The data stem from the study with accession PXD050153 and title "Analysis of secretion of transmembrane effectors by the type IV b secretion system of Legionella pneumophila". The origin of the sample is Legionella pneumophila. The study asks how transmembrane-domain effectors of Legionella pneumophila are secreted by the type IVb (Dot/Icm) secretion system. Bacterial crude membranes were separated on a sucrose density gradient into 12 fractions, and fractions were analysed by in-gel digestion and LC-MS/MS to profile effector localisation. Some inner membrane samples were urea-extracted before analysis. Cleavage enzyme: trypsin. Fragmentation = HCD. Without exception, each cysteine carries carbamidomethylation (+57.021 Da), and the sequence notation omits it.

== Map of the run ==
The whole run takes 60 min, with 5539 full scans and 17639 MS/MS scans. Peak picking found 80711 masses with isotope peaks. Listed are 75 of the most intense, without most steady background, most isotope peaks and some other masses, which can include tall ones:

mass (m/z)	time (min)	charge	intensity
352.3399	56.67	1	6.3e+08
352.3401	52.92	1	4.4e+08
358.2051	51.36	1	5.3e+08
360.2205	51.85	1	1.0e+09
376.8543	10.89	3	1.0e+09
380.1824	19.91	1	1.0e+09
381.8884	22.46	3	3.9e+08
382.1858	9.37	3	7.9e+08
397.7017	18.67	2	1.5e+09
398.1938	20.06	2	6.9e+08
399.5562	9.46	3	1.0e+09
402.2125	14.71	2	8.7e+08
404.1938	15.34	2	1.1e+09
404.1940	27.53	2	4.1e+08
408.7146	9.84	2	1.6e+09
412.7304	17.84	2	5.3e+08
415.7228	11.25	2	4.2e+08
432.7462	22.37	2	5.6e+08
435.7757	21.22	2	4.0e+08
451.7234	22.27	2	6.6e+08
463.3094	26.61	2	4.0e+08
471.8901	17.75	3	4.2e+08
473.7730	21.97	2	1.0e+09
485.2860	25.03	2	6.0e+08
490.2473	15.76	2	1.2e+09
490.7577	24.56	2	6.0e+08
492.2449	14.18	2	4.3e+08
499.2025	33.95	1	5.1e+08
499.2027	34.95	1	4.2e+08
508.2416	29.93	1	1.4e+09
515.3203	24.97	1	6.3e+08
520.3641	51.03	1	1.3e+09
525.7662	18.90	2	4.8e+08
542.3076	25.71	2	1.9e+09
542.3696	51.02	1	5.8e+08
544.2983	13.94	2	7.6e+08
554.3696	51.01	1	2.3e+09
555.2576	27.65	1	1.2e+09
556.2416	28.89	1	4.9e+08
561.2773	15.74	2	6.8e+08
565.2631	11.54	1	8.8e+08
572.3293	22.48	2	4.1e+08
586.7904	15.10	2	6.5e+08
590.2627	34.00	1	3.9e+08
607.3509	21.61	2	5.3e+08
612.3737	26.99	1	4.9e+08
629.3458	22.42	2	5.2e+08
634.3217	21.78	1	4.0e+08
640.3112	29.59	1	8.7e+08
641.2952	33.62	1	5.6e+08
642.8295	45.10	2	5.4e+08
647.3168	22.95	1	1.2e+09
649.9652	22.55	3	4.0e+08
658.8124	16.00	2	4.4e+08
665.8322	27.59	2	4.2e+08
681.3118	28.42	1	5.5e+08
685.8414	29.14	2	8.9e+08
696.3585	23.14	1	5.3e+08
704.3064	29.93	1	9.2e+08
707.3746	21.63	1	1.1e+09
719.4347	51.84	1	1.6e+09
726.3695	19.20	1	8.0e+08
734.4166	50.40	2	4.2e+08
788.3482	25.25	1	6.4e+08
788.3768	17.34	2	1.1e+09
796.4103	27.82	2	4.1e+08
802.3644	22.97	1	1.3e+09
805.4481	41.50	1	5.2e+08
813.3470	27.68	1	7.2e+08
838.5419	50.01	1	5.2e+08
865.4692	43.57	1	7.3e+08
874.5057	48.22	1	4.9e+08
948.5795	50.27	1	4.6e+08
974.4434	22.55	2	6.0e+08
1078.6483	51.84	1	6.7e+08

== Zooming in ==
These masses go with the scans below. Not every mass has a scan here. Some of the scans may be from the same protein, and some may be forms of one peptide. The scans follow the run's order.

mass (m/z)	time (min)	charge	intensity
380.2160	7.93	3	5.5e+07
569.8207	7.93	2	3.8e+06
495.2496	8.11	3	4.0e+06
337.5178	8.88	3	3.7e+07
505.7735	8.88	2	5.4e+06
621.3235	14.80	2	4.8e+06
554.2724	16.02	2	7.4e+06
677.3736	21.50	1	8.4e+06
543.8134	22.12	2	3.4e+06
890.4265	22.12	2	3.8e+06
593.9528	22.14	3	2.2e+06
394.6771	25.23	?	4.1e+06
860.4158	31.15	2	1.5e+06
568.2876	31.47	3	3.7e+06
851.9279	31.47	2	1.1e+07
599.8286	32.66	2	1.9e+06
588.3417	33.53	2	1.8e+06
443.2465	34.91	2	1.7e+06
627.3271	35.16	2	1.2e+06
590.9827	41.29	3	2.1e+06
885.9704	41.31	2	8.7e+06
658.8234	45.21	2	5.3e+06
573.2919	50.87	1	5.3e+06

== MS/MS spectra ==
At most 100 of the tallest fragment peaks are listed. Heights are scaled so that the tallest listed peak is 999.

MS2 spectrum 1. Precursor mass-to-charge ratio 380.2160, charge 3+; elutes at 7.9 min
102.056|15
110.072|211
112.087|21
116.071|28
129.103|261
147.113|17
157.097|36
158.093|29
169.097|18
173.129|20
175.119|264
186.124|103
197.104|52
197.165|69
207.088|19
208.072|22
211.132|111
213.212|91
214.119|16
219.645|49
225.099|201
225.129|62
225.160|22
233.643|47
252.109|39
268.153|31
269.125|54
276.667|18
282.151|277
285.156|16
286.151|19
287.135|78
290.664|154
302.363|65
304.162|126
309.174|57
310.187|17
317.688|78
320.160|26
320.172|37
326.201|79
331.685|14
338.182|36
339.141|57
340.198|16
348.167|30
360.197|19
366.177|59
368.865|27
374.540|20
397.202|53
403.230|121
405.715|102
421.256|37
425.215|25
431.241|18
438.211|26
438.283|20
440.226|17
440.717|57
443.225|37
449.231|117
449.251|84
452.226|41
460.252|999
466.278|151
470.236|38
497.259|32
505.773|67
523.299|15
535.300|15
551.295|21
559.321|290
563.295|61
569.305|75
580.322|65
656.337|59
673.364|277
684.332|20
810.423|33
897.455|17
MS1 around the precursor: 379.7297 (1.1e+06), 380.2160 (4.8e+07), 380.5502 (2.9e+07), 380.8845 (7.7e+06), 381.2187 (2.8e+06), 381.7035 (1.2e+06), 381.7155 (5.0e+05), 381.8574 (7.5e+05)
What each peak is:
m/z 175.119: y1
m/z 304.162: y2
m/z 403.230: y3
m/z 460.252: y4
m/z 559.321: y5
m/z 673.364: y6
m/z 810.423: y7
m/z 405.715: y7^2
m/z 897.455: y8
m/z 449.231: y8^2
m/z 505.773: y9^2
m/z 466.278: b4
m/z 233.643: b4^2
m/z 580.322: b5
m/z 290.664: b5^2
m/z 340.198: b6^2
m/z 158.093: y1-NH3
m/z 286.151: y2-H2O
m/z 287.135: y2-NH3
m/z 443.225: y4-NH3
m/z 656.337: y6-NH3
m/z 397.202: y7-NH3^2
m/z 440.226: y8-H2O^2
m/z 440.717: y8-NH3^2
m/z 497.259: y9-NH3^2
m/z 225.160: b2-NH3
m/z 449.251: b4-NH3
m/z 225.129: b4-NH3^2
m/z 563.295: b5-NH3
m/z 282.151: b5-NH3^2
m/z 331.685: b6-NH3^2
m/z 360.197: b7-NH3^2
m/z 438.283: a4
m/z 374.540: prec-NH3^3
m/z 129.103: int VG-CO
m/z 157.097: int VG
m/z 186.124: int NV-CO
m/z 197.104: int SH-CO
m/z 207.088: int SH-H2O
m/z 214.119: int NV
m/z 225.099: int SH
m/z 252.109: int HN
m/z 320.172: int ISH-H2O
m/z 338.182: int ISH
m/z 339.141: int SHN
m/z 438.211: int SHNV
m/z 452.226: int ISHN
m/z 102.056: E immonium
m/z 110.072: H immonium
m/z 112.087: R-NH3 immonium
Rank 1: KISHNVGVER, probability 99%

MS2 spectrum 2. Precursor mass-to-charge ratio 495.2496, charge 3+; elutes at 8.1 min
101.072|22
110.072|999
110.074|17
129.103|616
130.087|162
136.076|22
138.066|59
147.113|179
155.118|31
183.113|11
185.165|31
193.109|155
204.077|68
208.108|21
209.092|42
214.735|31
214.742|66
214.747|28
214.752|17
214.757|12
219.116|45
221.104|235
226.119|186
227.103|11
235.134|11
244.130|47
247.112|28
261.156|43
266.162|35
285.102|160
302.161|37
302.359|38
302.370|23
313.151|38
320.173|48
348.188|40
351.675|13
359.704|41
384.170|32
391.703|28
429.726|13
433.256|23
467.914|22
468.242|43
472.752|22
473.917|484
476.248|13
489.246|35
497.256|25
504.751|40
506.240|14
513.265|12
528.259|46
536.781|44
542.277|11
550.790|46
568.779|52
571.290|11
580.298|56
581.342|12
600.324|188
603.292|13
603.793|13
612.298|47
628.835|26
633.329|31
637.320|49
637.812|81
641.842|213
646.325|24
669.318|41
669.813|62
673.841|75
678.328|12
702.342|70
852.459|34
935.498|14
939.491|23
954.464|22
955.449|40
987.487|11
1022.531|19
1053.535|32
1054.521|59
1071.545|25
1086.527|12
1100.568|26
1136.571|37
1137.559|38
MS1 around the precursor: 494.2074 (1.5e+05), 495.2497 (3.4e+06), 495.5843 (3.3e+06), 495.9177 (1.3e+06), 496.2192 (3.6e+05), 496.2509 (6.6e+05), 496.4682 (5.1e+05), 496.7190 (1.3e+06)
What each peak is:
m/z 147.113: y1
m/z 261.156: y2
m/z 348.188: y3
m/z 476.248: y4
m/z 702.342: y6
m/z 351.675: y6^2
m/z 429.726: y7^2
m/z 987.487: y8
m/z 1100.568: y9
m/z 550.790: y9^2
m/z 600.324: y10^2
m/z 673.841: y11^2
m/z 285.102: b2
m/z 384.170: b3
m/z 497.256: b4
m/z 391.703: b6^2
m/z 504.751: b8^2
m/z 568.779: b9^2
m/z 612.298: b10^2
m/z 669.318: b11^2
m/z 129.103: y1-H2O
m/z 130.087: y1-NH3
m/z 244.130: y2-NH3
m/z 542.277: y9-NH3^2
m/z 641.842: y11-CH4SO^2
m/z 221.104: b2-CH4SO
m/z 320.173: b3-CH4SO
m/z 433.256: b4-CH4SO
m/z 603.292: b10-H2O^2
m/z 473.917: prec-CH4SO^3
m/z 489.246: prec-H2O^3
m/z 209.092: int PE-H2O
m/z 219.116: int M[Oxidation]V-CO
m/z 227.103: int PE
m/z 247.112: int M[Oxidation]V
m/z 101.072: Q immonium
m/z 110.072: H immonium
m/z 603.793: b10-H2O^2 M+1
m/z 669.813: b11^2 M+1
Rank 1: HM[Oxidation]VIERPEQSNK, probability 99%

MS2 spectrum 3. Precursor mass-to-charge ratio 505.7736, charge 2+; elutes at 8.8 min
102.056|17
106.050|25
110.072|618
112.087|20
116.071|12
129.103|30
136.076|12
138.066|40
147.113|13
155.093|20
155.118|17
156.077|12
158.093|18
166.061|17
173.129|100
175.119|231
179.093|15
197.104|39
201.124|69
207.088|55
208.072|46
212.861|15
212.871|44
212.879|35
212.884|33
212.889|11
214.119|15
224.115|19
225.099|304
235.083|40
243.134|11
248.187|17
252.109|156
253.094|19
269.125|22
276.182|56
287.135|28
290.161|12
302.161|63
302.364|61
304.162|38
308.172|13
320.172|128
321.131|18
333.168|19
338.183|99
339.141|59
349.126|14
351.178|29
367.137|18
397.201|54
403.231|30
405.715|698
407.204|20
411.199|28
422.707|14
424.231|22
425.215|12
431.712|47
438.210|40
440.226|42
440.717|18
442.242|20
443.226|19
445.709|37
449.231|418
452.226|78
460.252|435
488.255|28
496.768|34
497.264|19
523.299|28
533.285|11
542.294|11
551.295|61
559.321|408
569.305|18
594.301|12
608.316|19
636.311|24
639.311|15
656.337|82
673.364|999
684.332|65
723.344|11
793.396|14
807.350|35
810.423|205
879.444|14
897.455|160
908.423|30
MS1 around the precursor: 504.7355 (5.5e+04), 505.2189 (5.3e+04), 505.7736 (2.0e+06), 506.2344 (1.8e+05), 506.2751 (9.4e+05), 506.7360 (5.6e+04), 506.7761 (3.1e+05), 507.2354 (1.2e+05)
Relative to scan 1, the neutral mass is about 128.09 Da lighter. The peaks in common include scan 1's y3, y4, y5, y6, y7, y7^2, y8 and y8^2. Moved by the same mass: scan 1's b4 to 338.183 (b3 here), b5 to 452.226 (b4 here).
What each peak is:
m/z 175.119: y1
m/z 304.162: y2
m/z 403.231: y3
m/z 460.252: y4
m/z 559.321: y5
m/z 673.364: y6
m/z 810.423: y7
m/z 405.715: y7^2
m/z 897.455: y8
m/z 449.231: y8^2
m/z 201.124: b2
m/z 338.183: b3
m/z 452.226: b4
m/z 551.295: b5
m/z 608.316: b6
m/z 158.093: y1-NH3
m/z 287.135: y2-NH3
m/z 442.242: y4-H2O
m/z 443.226: y4-NH3
m/z 542.294: y5-NH3
m/z 656.337: y6-NH3
m/z 793.396: y7-NH3
m/z 397.201: y7-NH3^2
m/z 879.444: y8-H2O
m/z 440.226: y8-H2O^2
m/z 440.717: y8-NH3^2
m/z 320.172: b3-H2O
m/z 533.285: b5-H2O
m/z 173.129: a2
m/z 424.231: a4
m/z 523.299: a5
m/z 496.768: prec-H2O^2
m/z 497.264: prec-NH3^2
m/z 197.104: int SH-CO
m/z 207.088: int SH-H2O
m/z 214.119: int NV
m/z 224.115: int HN-CO
m/z 225.099: int SH
m/z 252.109: int HN
m/z 321.131: int SHN-H2O
m/z 339.141: int SHN
m/z 351.178: int HNV
m/z 438.210: int SHNV
m/z 102.056: E immonium
m/z 110.072: H immonium
m/z 112.087: R-NH3 immonium
Rank 1: ISHNVGVER, probability 99%

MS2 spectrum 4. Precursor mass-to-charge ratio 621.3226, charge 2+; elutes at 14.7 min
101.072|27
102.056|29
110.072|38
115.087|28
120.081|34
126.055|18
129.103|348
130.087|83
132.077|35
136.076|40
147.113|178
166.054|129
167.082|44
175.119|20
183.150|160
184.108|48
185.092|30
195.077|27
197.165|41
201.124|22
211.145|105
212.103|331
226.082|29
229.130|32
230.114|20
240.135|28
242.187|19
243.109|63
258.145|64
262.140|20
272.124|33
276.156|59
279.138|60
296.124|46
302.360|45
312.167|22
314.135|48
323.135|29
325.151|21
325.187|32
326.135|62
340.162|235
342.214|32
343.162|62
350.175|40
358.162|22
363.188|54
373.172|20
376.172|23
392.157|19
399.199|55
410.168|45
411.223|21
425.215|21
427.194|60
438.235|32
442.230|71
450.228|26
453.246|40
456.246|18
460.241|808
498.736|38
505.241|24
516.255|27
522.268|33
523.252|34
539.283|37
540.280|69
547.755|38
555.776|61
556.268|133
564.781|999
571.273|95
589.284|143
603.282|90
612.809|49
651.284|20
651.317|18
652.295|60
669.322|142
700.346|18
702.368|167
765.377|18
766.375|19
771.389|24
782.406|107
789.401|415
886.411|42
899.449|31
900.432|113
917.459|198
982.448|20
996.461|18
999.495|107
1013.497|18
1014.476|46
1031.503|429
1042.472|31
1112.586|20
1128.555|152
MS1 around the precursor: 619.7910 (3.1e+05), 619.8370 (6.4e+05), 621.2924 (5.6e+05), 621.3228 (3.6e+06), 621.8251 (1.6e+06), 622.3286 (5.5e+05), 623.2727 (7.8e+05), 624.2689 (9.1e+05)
What each peak is:
m/z 147.113: y1
m/z 276.156: y2
m/z 363.188: y3
m/z 460.241: y4
m/z 589.284: y5
m/z 702.368: y6
m/z 789.401: y7
m/z 917.459: y8
m/z 1031.503: y9
m/z 516.255: y9^2
m/z 1128.555: y10
m/z 564.781: y10^2
m/z 211.145: b2
m/z 325.187: b3
m/z 453.246: b4
m/z 540.280: b5
m/z 782.406: b7
m/z 129.103: y1-H2O
m/z 130.087: y1-NH3
m/z 258.145: y2-H2O
m/z 442.230: y4-H2O
m/z 571.273: y5-H2O
m/z 771.389: y7-H2O
m/z 899.449: y8-H2O
m/z 900.432: y8-NH3
m/z 450.228: y8-H2O^2
m/z 1013.497: y9-H2O
m/z 1014.476: y9-NH3
m/z 555.776: y10-H2O^2
m/z 556.268: y10-NH3^2
m/z 522.268: b5-H2O
m/z 523.252: b5-NH3
m/z 765.377: b7-NH3
m/z 183.150: a2
m/z 612.809: prec-NH3^2
m/z 167.082: int PS-H2O
m/z 184.108: int PN-CO
m/z 185.092: int PS
m/z 201.124: int SL
m/z 212.103: int PN
m/z 243.109: int NQ
m/z 296.124: int EPS-H2O
m/z 314.135: int EPS
m/z 340.162: int PNQ
m/z 427.194: int PNQS
m/z 669.322: int PNQSLE
m/z 101.072: Q immonium
m/z 102.056: E immonium
Rank 1: IPNQSLEPSEK, probability 99%

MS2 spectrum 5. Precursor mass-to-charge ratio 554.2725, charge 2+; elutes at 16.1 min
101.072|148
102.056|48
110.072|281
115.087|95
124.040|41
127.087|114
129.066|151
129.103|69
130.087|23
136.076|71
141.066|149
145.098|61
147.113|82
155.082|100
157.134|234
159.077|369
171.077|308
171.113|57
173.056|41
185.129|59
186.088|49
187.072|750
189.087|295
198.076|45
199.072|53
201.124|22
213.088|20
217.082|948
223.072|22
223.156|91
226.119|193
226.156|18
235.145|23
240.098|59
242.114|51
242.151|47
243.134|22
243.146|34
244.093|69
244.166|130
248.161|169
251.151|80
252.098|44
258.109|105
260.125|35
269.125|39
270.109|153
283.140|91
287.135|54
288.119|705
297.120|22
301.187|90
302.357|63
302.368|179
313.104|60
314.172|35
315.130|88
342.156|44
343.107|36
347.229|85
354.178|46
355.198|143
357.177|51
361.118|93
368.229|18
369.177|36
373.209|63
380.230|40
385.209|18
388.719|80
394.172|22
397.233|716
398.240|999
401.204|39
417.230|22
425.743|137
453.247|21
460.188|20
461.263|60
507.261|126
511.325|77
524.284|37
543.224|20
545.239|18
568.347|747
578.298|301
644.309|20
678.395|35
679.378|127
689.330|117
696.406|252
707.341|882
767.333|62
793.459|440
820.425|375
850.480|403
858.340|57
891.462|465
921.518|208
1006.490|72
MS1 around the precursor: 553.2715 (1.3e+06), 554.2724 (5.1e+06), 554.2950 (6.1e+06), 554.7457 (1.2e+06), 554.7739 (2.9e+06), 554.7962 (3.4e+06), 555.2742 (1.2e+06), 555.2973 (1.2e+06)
What each peak is:
m/z 147.113: y1
m/z 248.161: y2
m/z 347.229: y3
m/z 507.261: y4
m/z 578.298: y5
m/z 707.341: y6
m/z 354.178: y6^2
m/z 820.425: y7
m/z 891.462: y8
m/z 1006.490: y9
m/z 217.082: b2
m/z 288.119: b3
m/z 401.204: b4
m/z 129.103: y1-H2O
m/z 130.087: y1-NH3
m/z 689.330: y6-H2O
m/z 199.072: b2-H2O
m/z 270.109: b3-H2O
m/z 189.087: a2
m/z 260.125: a3
m/z 373.209: a4
m/z 314.172: int AIE
m/z 343.107: int EAC-H2O
m/z 361.118: int EAC
m/z 385.209: int AIEA
m/z 460.188: int EACV
m/z 102.056: E immonium
Rank 1: TDAIEACVTK, probability 99%
Likely interfering peptide: GEAGPQGLPGPK/2 at m/z 554.30, with b2 187.072, y2 244.166, b3 258.109, y3 301.187, b4 315.130, y4 398.240, y5 511.325, y6 568.347, y7 696.406, y8 793.459, y9 850.480, y10 921.518

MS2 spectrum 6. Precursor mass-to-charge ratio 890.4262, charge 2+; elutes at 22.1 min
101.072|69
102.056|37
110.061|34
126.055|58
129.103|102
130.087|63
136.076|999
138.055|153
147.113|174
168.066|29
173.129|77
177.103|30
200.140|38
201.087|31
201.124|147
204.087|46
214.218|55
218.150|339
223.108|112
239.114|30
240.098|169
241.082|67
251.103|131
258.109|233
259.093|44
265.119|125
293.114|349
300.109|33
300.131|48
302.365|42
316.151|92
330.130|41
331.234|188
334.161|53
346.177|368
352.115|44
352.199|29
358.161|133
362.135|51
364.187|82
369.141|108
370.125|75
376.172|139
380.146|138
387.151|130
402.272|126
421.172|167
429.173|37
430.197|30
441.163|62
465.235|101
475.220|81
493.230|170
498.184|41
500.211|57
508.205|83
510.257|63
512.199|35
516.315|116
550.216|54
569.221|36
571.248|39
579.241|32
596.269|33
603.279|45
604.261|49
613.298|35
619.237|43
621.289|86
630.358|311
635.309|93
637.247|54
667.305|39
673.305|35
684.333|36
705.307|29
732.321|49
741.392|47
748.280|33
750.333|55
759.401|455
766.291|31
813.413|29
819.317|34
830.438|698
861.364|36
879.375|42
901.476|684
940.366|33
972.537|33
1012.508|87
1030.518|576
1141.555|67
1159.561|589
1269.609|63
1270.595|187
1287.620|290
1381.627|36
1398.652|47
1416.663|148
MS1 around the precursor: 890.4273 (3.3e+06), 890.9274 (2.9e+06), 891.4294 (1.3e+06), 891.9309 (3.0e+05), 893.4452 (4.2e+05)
What each peak is:
m/z 147.113: y1
m/z 218.150: y2
m/z 331.234: y3
m/z 402.272: y4
m/z 516.315: y5
m/z 630.358: y6
m/z 759.401: y7
m/z 830.438: y8
m/z 901.476: y9
m/z 1030.518: y10
m/z 1159.561: y11
m/z 1287.620: y12
m/z 1416.663: y13
m/z 201.124: b2
m/z 364.187: b3
m/z 493.230: b4
m/z 621.289: b5
m/z 750.333: b6
m/z 879.375: b7
m/z 129.103: y1-H2O
m/z 130.087: y1-NH3
m/z 200.140: y2-H2O
m/z 741.392: y7-H2O
m/z 813.413: y8-NH3
m/z 1012.508: y10-H2O
m/z 1141.555: y11-H2O
m/z 1269.609: y12-H2O
m/z 1270.595: y12-NH3
m/z 635.309: y12-H2O^2
m/z 1398.652: y13-H2O
m/z 346.177: b3-H2O
m/z 475.220: b4-H2O
m/z 603.279: b5-H2O
m/z 604.261: b5-NH3
m/z 732.321: b6-H2O
m/z 861.364: b7-H2O
m/z 173.129: a2
m/z 465.235: a4
m/z 201.087: int EA
m/z 223.108: int SY-CO
m/z 240.098: int EQ-H2O
m/z 241.082: int EE-H2O
m/z 251.103: int SY
m/z 258.109: int EQ
m/z 259.093: int EE
m/z 265.119: int YE-CO
m/z 293.114: int YE
m/z 300.131: int NNA
m/z 330.130: int EEA
m/z 362.135: int SYE-H2O
m/z 369.141: int EQE-H2O
m/z 380.146: int SYE
m/z 387.151: int EQE
m/z 421.172: int YEQ
m/z 429.173: int AENN
m/z 508.205: int SYEQ
m/z 550.216: int YEQE
m/z 101.072: Q immonium
m/z 102.056: E immonium
m/z 136.076: Y immonium
Rank 1: LSYEQEEAAENNALAK, probability 99%

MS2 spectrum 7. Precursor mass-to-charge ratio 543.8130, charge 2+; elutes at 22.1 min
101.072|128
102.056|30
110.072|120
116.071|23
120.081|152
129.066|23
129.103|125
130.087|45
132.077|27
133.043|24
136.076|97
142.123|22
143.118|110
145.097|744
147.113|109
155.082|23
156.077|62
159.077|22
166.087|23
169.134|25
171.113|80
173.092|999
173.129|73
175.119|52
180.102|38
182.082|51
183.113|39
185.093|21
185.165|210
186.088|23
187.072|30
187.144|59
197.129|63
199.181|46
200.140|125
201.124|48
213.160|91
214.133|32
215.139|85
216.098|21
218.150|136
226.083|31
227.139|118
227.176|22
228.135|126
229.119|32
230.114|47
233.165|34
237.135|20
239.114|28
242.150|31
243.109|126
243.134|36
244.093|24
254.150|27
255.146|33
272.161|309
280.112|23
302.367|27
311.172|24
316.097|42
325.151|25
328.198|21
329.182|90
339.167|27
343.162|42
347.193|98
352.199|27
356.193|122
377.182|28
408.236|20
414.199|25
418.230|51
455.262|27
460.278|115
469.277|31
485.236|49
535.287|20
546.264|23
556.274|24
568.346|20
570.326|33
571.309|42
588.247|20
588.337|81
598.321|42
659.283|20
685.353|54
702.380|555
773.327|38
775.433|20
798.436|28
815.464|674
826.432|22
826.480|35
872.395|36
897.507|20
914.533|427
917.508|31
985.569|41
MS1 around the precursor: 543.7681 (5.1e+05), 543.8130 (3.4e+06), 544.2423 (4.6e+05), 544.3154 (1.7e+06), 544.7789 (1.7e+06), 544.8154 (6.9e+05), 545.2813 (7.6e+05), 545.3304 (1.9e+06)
What each peak is:
m/z 147.113: y1
m/z 218.150: y2
m/z 347.193: y3
m/z 460.278: y4
m/z 588.337: y5
m/z 702.380: y6
m/z 815.464: y7
m/z 408.236: y7^2
m/z 914.533: y8
m/z 985.569: y9
m/z 173.092: b2
m/z 272.161: b3
m/z 129.103: y1-H2O
m/z 130.087: y1-NH3
m/z 200.140: y2-H2O
m/z 201.124: y2-NH3
m/z 329.182: y3-H2O
m/z 570.326: y5-H2O
m/z 571.309: y5-NH3
m/z 685.353: y6-NH3
m/z 798.436: y7-NH3
m/z 897.507: y8-NH3
m/z 155.082: b2-H2O
m/z 254.150: b3-H2O
m/z 145.097: a2
m/z 143.118: int AV-CO
m/z 171.113: int AV
m/z 185.165: int VL-CO
m/z 213.160: int VL
m/z 215.139: int LE-CO
m/z 228.135: int LN
m/z 242.150: int QL
m/z 243.109: int NQ
m/z 243.134: int LE
m/z 356.193: int LNQ
m/z 455.262: int VLNQ
m/z 469.277: int LNQL
m/z 485.236: int NQLE
m/z 101.072: Q immonium
m/z 102.056: E immonium
Rank 1: TAVLNQLEAK, probability 99%

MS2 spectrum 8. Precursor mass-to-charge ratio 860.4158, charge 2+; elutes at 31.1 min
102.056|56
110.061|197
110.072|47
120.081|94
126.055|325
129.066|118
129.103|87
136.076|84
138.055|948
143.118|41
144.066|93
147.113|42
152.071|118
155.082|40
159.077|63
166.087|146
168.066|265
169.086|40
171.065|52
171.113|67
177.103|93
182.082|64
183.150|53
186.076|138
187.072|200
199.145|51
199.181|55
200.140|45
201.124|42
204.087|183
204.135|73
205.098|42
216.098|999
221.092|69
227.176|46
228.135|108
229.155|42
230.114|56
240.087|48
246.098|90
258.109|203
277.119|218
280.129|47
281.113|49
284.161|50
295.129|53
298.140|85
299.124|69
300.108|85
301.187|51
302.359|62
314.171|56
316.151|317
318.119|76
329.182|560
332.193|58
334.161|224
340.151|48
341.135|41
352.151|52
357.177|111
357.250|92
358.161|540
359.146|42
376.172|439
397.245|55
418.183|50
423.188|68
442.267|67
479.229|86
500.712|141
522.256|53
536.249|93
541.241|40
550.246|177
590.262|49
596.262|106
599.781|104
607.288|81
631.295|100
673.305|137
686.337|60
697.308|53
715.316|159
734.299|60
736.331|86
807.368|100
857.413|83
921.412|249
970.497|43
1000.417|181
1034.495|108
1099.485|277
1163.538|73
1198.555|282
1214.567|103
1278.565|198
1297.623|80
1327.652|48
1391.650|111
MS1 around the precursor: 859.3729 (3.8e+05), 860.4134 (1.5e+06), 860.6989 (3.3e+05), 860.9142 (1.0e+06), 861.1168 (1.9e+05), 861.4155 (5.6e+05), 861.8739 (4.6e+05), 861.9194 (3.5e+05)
What each peak is:
m/z 147.113: y1
m/z 204.135: y2
m/z 332.193: y3
m/z 479.229: y4
m/z 607.288: y5
m/z 736.331: y6
m/z 807.368: y7
m/z 921.412: y8
m/z 1034.495: y9
m/z 1163.538: y10
m/z 1278.565: y11
m/z 1391.650: y12
m/z 216.098: b2
m/z 329.182: b3
m/z 442.267: b4
m/z 686.337: b6
m/z 129.103: y1-H2O
m/z 590.262: y5-NH3
m/z 857.413: y8-CH4SO
m/z 970.497: y9-CH4SO
m/z 1214.567: y11-CH4SO
m/z 1327.652: y12-CH4SO
m/z 301.187: a3
m/z 357.177: int Q[Deamidated]IN
m/z 358.161: int IDQ[Deamidated]
m/z 102.056: E immonium
Rank 1: TNIIDQ[Deamidated]INAEQM[Oxidation]QGK, probability 99%

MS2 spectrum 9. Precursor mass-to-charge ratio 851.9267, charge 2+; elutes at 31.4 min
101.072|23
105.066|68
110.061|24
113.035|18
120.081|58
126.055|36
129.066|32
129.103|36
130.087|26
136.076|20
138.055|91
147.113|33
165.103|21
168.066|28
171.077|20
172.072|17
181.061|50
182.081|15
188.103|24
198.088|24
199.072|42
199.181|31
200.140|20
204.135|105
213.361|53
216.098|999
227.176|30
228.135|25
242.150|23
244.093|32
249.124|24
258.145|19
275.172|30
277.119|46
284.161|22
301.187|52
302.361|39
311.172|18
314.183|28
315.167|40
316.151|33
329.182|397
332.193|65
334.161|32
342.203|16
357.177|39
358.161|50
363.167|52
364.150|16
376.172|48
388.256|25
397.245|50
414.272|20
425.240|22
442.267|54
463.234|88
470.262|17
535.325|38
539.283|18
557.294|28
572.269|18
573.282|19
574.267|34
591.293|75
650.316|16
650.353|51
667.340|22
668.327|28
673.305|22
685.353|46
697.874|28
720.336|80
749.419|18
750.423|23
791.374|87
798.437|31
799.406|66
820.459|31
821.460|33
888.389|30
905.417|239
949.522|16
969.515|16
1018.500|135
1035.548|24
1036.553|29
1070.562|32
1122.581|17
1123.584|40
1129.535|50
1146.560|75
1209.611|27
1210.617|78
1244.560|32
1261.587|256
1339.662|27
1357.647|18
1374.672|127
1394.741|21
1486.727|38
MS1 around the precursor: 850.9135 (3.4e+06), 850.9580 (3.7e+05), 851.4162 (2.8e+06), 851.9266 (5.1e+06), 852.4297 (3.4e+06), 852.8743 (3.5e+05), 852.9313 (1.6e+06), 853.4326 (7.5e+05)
Relative to scan 8, the neutral mass is about 16.98 Da lighter. Shared peaks include that scan's b2, b3, b4, y1, y2 and y3. Moved by the same mass: scan 8's y10 to 1146.560, y11 to 1261.587, y12 to 1374.672.
What each peak is:
m/z 147.113: y1
m/z 204.135: y2
m/z 332.193: y3
m/z 463.234: y4
m/z 591.293: y5
m/z 720.336: y6
m/z 791.374: y7
m/z 905.417: y8
m/z 1018.500: y9
m/z 1146.560: y10
m/z 1261.587: y11
m/z 1374.672: y12
m/z 216.098: b2
m/z 329.182: b3
m/z 442.267: b4
m/z 557.294: b5
m/z 685.353: b6
m/z 798.437: b7
m/z 129.103: y1-H2O
m/z 130.087: y1-NH3
m/z 314.183: y3-H2O
m/z 315.167: y3-NH3
m/z 574.267: y5-NH3
m/z 888.389: y8-NH3
m/z 1129.535: y10-NH3
m/z 1244.560: y11-NH3
m/z 1357.647: y12-NH3
m/z 198.088: b2-H2O
m/z 199.072: b2-NH3
m/z 311.172: b3-H2O
m/z 425.240: b4-NH3
m/z 539.283: b5-H2O
m/z 667.340: b6-H2O
m/z 668.327: b6-NH3
m/z 188.103: a2
m/z 301.187: a3
m/z 414.272: a4
m/z 199.181: int II-CO
m/z 200.140: int NI-CO
m/z 227.176: int II
m/z 228.135: int NI
m/z 242.150: int QI
m/z 244.093: int DQ
m/z 342.203: int IID
m/z 357.177: int IDQ
m/z 470.262: int IIDQ
m/z 101.072: Q immonium
Rank 1: TNIIDQINAEQMQGK, probability 99%

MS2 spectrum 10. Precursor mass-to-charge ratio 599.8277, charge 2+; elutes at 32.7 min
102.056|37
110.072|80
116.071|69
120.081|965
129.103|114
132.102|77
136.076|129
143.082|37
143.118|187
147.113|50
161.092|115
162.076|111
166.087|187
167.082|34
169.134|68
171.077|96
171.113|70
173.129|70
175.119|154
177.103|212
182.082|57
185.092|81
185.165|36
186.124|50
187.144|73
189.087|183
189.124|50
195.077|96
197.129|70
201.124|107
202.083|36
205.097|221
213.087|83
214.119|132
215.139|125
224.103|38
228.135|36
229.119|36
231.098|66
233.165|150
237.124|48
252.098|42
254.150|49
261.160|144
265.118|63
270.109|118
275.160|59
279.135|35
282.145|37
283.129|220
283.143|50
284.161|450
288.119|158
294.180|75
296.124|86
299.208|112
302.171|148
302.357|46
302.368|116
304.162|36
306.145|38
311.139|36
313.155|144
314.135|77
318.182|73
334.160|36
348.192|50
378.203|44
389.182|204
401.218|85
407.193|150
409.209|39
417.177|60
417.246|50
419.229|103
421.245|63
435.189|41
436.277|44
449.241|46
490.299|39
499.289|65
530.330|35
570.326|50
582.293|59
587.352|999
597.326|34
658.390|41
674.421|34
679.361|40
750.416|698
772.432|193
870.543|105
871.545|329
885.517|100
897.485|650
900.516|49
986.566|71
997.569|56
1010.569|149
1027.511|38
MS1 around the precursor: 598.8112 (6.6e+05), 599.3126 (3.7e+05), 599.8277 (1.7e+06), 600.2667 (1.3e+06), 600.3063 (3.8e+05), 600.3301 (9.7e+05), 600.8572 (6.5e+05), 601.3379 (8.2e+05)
What each peak is:
m/z 175.119: y1
m/z 490.299: y4
m/z 587.352: y5
m/z 294.180: y5^2
m/z 750.416: y6
m/z 897.485: y7
m/z 1010.569: y8
m/z 189.087: b2
m/z 302.171: b3
m/z 449.241: b4
m/z 570.326: y5-NH3
m/z 171.077: b2-H2O
m/z 284.161: b3-H2O
m/z 161.092: a2
m/z 421.245: a4
m/z 173.129: int SL-CO
m/z 187.144: int TI-CO
m/z 197.129: int TI-H2O
m/z 201.124: int SL
m/z 215.139: int TI
m/z 233.165: int LF-CO
m/z 261.160: int LF
m/z 283.143: int FY-CO
m/z 311.139: int FY
m/z 348.192: int SLF
m/z 120.081: F immonium
m/z 136.076: Y immonium
Rank 1: TSLFYPTTIR, probability 90%

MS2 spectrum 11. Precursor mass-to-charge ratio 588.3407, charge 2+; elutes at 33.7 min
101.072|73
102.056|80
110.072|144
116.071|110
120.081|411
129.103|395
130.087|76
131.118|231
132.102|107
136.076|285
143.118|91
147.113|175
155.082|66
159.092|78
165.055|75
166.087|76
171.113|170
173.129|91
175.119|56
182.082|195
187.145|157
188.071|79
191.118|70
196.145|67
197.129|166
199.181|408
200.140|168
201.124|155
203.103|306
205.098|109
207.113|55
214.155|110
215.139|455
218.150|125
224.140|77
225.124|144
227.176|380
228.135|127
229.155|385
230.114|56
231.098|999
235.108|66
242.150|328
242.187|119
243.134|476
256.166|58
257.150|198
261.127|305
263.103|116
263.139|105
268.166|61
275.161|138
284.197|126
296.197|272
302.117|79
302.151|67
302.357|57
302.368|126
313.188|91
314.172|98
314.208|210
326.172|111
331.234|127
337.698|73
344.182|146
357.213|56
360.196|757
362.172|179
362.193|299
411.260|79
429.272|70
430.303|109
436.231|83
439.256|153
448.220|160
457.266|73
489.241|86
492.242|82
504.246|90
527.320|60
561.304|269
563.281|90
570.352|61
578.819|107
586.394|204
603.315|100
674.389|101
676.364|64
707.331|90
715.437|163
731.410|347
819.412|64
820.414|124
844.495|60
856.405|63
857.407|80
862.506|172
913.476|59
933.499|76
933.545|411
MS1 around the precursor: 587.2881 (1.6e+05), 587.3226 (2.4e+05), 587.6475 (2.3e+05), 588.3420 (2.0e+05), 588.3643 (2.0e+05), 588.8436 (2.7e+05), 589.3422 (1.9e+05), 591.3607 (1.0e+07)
What each peak is:
m/z 147.113: y1
m/z 218.150: y2
m/z 331.234: y3
m/z 430.303: y4
m/z 586.394: y6
m/z 715.437: y7
m/z 862.506: y8
m/z 933.545: y9
m/z 243.134: b2
m/z 314.172: b3
m/z 129.103: y1-H2O
m/z 130.087: y1-NH3
m/z 200.140: y2-H2O
m/z 201.124: y2-NH3
m/z 314.208: y3-NH3
m/z 844.495: y8-H2O
m/z 225.124: b2-H2O
m/z 215.139: a2
m/z 256.166: int GVV
m/z 284.197: int VIA
m/z 102.056: E immonium
m/z 120.081: F immonium
Rank 1: LQ[Deamidated]AFEGVVIAK, probability 85% or LQAFEGVVIAK picked at isotope +1, probability 15%
Deamidation and a 13C precursor both add about 1 Da.

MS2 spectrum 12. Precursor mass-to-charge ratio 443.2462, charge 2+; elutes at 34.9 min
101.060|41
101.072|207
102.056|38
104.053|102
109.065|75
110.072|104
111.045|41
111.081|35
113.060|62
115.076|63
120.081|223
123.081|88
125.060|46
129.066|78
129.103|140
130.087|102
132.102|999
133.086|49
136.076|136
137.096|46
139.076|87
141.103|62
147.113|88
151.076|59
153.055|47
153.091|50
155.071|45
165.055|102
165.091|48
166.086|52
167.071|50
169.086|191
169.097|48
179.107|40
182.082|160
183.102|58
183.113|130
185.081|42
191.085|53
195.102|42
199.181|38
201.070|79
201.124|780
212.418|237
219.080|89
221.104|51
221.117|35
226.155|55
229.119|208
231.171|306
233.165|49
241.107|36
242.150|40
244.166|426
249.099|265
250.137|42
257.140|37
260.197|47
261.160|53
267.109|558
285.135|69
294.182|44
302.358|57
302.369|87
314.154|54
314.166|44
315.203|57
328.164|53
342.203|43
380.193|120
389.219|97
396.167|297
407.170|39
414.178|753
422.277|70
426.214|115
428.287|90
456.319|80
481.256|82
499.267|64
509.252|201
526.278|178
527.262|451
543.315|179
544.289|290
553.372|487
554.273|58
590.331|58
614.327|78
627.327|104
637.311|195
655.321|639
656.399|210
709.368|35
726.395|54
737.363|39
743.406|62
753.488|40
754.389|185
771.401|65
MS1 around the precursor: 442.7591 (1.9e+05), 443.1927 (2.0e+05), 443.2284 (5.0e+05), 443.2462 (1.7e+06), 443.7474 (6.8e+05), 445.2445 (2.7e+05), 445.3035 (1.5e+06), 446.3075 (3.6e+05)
What each peak is:
m/z 132.102: y1
m/z 231.171: y2
m/z 267.109: b2
m/z 414.178: b3
m/z 527.262: b4
m/z 655.321: b5
m/z 328.164: b5^2
m/z 754.389: b6
m/z 342.203: y3-NH3
m/z 249.099: b2-H2O
m/z 396.167: b3-H2O
m/z 509.252: b4-H2O
m/z 637.311: b5-H2O
m/z 737.363: b6-NH3
m/z 102.056: a1
m/z 499.267: a4
m/z 627.327: a5
m/z 726.395: a6
m/z 389.219: int FLQ
m/z 526.278: int HFLQ
m/z 101.072: Q immonium
m/z 110.072: H immonium
m/z 120.081: F immonium
Rank 1: EHFLQVL, probability 95%

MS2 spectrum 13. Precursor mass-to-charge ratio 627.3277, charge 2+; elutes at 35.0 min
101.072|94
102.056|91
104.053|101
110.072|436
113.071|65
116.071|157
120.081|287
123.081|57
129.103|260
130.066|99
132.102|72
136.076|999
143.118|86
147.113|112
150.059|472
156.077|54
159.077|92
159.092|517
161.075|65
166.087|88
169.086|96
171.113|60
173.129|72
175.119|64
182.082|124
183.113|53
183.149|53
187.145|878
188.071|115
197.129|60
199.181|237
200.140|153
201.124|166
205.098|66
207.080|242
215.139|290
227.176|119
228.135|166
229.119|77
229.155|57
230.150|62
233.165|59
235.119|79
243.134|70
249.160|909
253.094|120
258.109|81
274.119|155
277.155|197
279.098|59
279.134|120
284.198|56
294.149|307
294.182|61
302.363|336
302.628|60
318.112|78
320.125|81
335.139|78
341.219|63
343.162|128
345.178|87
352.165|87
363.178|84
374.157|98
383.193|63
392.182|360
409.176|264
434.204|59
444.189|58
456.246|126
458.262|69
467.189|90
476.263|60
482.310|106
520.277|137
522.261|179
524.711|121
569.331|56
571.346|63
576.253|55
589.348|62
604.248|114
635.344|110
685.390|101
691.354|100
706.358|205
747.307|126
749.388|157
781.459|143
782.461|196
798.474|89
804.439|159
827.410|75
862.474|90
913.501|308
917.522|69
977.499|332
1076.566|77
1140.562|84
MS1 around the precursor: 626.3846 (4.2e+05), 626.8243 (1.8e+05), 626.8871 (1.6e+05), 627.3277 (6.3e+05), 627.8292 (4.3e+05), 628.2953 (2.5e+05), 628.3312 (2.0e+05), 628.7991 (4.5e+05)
What each peak is:
m/z 147.113: y1
m/z 294.149: y2
m/z 409.176: y3
m/z 522.261: y4
m/z 635.344: y5
m/z 749.388: y6
m/z 862.474: y7
m/z 977.499: y8
m/z 1140.562: y9
m/z 277.155: b2
m/z 392.182: b3
m/z 129.103: y1-H2O
m/z 230.150: y2-CH4SO
m/z 345.178: y3-CH4SO
m/z 458.262: y4-CH4SO
m/z 571.346: y5-CH4SO
m/z 685.390: y6-CH4SO
m/z 798.474: y7-CH4SO
m/z 913.501: y8-CH4SO
m/z 1076.566: y9-CH4SO
m/z 249.160: a2
m/z 341.219: int LNL
m/z 343.162: int DLN
m/z 456.246: int DLNL
m/z 104.053: M immonium
m/z 136.076: Y immonium
Rank 1: LYDLNLIDM[Oxidation]K, probability 99%

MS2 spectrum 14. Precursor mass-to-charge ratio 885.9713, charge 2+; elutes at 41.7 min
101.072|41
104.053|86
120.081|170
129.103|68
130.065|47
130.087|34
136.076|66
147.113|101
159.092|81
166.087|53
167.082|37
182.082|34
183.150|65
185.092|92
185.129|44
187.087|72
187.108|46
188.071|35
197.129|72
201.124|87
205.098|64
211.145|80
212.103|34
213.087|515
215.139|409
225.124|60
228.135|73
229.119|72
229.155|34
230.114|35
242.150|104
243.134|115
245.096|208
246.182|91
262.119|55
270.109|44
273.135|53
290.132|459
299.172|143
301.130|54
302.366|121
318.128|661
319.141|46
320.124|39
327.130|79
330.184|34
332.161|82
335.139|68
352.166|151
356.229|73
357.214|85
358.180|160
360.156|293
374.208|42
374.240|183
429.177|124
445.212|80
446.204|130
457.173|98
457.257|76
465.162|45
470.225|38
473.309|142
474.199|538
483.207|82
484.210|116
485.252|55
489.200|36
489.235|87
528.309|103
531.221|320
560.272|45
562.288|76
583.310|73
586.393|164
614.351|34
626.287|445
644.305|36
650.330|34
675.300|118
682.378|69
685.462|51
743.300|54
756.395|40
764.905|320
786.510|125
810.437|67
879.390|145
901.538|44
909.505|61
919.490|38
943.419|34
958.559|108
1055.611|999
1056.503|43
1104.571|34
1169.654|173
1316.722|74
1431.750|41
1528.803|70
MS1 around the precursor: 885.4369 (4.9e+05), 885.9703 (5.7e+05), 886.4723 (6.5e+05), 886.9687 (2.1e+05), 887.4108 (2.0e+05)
What each peak is:
m/z 147.113: y1
m/z 246.182: y2
m/z 374.240: y3
m/z 473.309: y4
m/z 586.393: y5
m/z 685.462: y6
m/z 786.510: y7
m/z 901.538: y8
m/z 958.559: y9
m/z 1055.611: y10
m/z 528.309: y10^2
m/z 1169.654: y11
m/z 1316.722: y12
m/z 1431.750: y13
m/z 1528.803: y14
m/z 764.905: y14^2
m/z 243.134: b2
m/z 129.103: y1-H2O
m/z 130.087: y1-NH3
m/z 229.155: y2-NH3
m/z 356.229: y3-H2O
m/z 357.214: y3-NH3
m/z 756.395: y14-NH3^2
m/z 225.124: b2-H2O
m/z 215.139: a2
m/z 270.109: int PGD
m/z 360.156: int PDF
m/z 470.225: int PGDTV
m/z 474.199: int PDFN
m/z 583.310: int PGDTVL
m/z 101.072: Q immonium
m/z 120.081: F immonium
Rank 1: EIPDFNPGDTVLVQVK, probability 99%

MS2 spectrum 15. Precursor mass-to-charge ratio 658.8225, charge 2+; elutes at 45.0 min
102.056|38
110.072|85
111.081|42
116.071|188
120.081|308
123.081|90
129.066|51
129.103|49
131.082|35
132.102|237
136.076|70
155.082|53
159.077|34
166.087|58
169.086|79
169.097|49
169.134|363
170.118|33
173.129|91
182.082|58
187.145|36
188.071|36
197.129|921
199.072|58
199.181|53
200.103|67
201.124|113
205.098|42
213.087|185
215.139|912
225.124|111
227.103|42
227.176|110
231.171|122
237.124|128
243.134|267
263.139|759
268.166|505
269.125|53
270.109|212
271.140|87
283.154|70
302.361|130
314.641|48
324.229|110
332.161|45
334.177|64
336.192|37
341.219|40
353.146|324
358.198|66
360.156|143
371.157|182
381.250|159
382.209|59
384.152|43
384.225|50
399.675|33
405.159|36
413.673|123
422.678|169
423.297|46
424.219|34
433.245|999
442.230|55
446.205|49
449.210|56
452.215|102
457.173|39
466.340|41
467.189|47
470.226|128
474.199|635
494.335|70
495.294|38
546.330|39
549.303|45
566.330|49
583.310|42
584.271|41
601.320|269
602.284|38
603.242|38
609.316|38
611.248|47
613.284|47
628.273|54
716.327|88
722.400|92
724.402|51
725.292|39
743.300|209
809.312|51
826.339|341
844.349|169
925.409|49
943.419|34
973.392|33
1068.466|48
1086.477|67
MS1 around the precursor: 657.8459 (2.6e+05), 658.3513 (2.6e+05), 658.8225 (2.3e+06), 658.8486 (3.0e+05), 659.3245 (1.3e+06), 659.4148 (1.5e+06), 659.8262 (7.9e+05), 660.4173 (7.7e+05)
Compared with scan 14, the neutral mass is about 454.30 Da lighter. Recurring here: that scan's b2. Shifted by that mass: that scan's y6 to 231.171 (y2 here), y10 to 601.320 (y6 here).
What each peak is:
m/z 132.102: y1
m/z 231.171: y2
m/z 601.320: y6
m/z 243.134: b2
m/z 602.284: b5
m/z 716.327: b6
m/z 1086.477: b10
m/z 583.310: y6-H2O
m/z 225.124: b2-H2O
m/z 584.271: b5-H2O
m/z 1068.466: b10-H2O
m/z 102.056: a1
m/z 215.139: a2
m/z 120.081: F immonium
Rank 1: EIPDFNPGDTVL, probability 70%

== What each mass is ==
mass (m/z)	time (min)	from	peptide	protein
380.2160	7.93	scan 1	KISHNVGVER	rplS
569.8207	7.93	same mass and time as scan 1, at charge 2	KISHNVGVER	rplS
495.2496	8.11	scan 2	HM[Oxidation]VIERPEQSNK	Lpg0634 family Dot/Icm T4SS effector (A0AAP8XS98)
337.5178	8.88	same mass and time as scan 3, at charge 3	ISHNVGVER	rplS
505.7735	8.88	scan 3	ISHNVGVER	rplS
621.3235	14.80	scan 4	IPNQSLEPSEK	Lpg0634 family Dot/Icm T4SS effector (A0AAP8XS98)
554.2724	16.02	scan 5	TDAIEACVTK	Lpg0634 family Dot/Icm T4SS effector (A0AAP8XS98)
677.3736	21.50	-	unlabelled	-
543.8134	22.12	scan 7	TAVLNQLEAK	Lpg0634 family Dot/Icm T4SS effector (A0AAP8XS98)
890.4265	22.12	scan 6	LSYEQEEAAENNALAK	Lpg0634 family Dot/Icm T4SS effector (A0AAP8XS98)
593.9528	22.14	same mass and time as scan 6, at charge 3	LSYEQEEAAENNALAK	Lpg0634 family Dot/Icm T4SS effector (A0AAP8XS98)
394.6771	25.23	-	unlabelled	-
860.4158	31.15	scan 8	TNIIDQ[Deamidated]INAEQM[Oxidation]QGK	rplS
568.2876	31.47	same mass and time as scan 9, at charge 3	TNIIDQINAEQMQGK	rplS
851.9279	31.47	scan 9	TNIIDQINAEQMQGK	rplS
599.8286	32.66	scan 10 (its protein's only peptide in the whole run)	TSLFYPTTIR	Metal-dependent hydrolase (A0AAN5T289) (rests on one peptide)
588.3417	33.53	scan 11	LQ[Deamidated]AFEGVVIAK	rplS
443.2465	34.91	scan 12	EHFLQVL	Lpg0634 family Dot/Icm T4SS effector (A0AAP8XS98)
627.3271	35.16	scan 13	LYDLNLIDM[Oxidation]K	ubiG
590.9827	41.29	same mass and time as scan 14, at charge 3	EIPDFNPGDTVLVQVK	rplS
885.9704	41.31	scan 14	EIPDFNPGDTVLVQVK	rplS
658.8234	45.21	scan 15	EIPDFNPGDTVL (uncertain)	rplS, if the peptide is right
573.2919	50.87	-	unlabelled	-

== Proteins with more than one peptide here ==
- Scans 1, 3, 8, 9, 11 and 14: 5 peptides of Large ribosomal subunit protein bL19 (rplS, Q5ZYH7). These scans cover residues 2-32, 41-51 and 64-73 of its 121 residues. Scan 15 may belong here too.
- Scans 2, 4, 5, 6, 7 and 12: 6 peptides of Lpg0634 family Dot/Icm T4SS effector (O6C86_12840, A0AAP8XS98). These scans cover residues 50-59, 149-155, 166-181, 259-269, 334-345 and 382-391 of its 449 residues.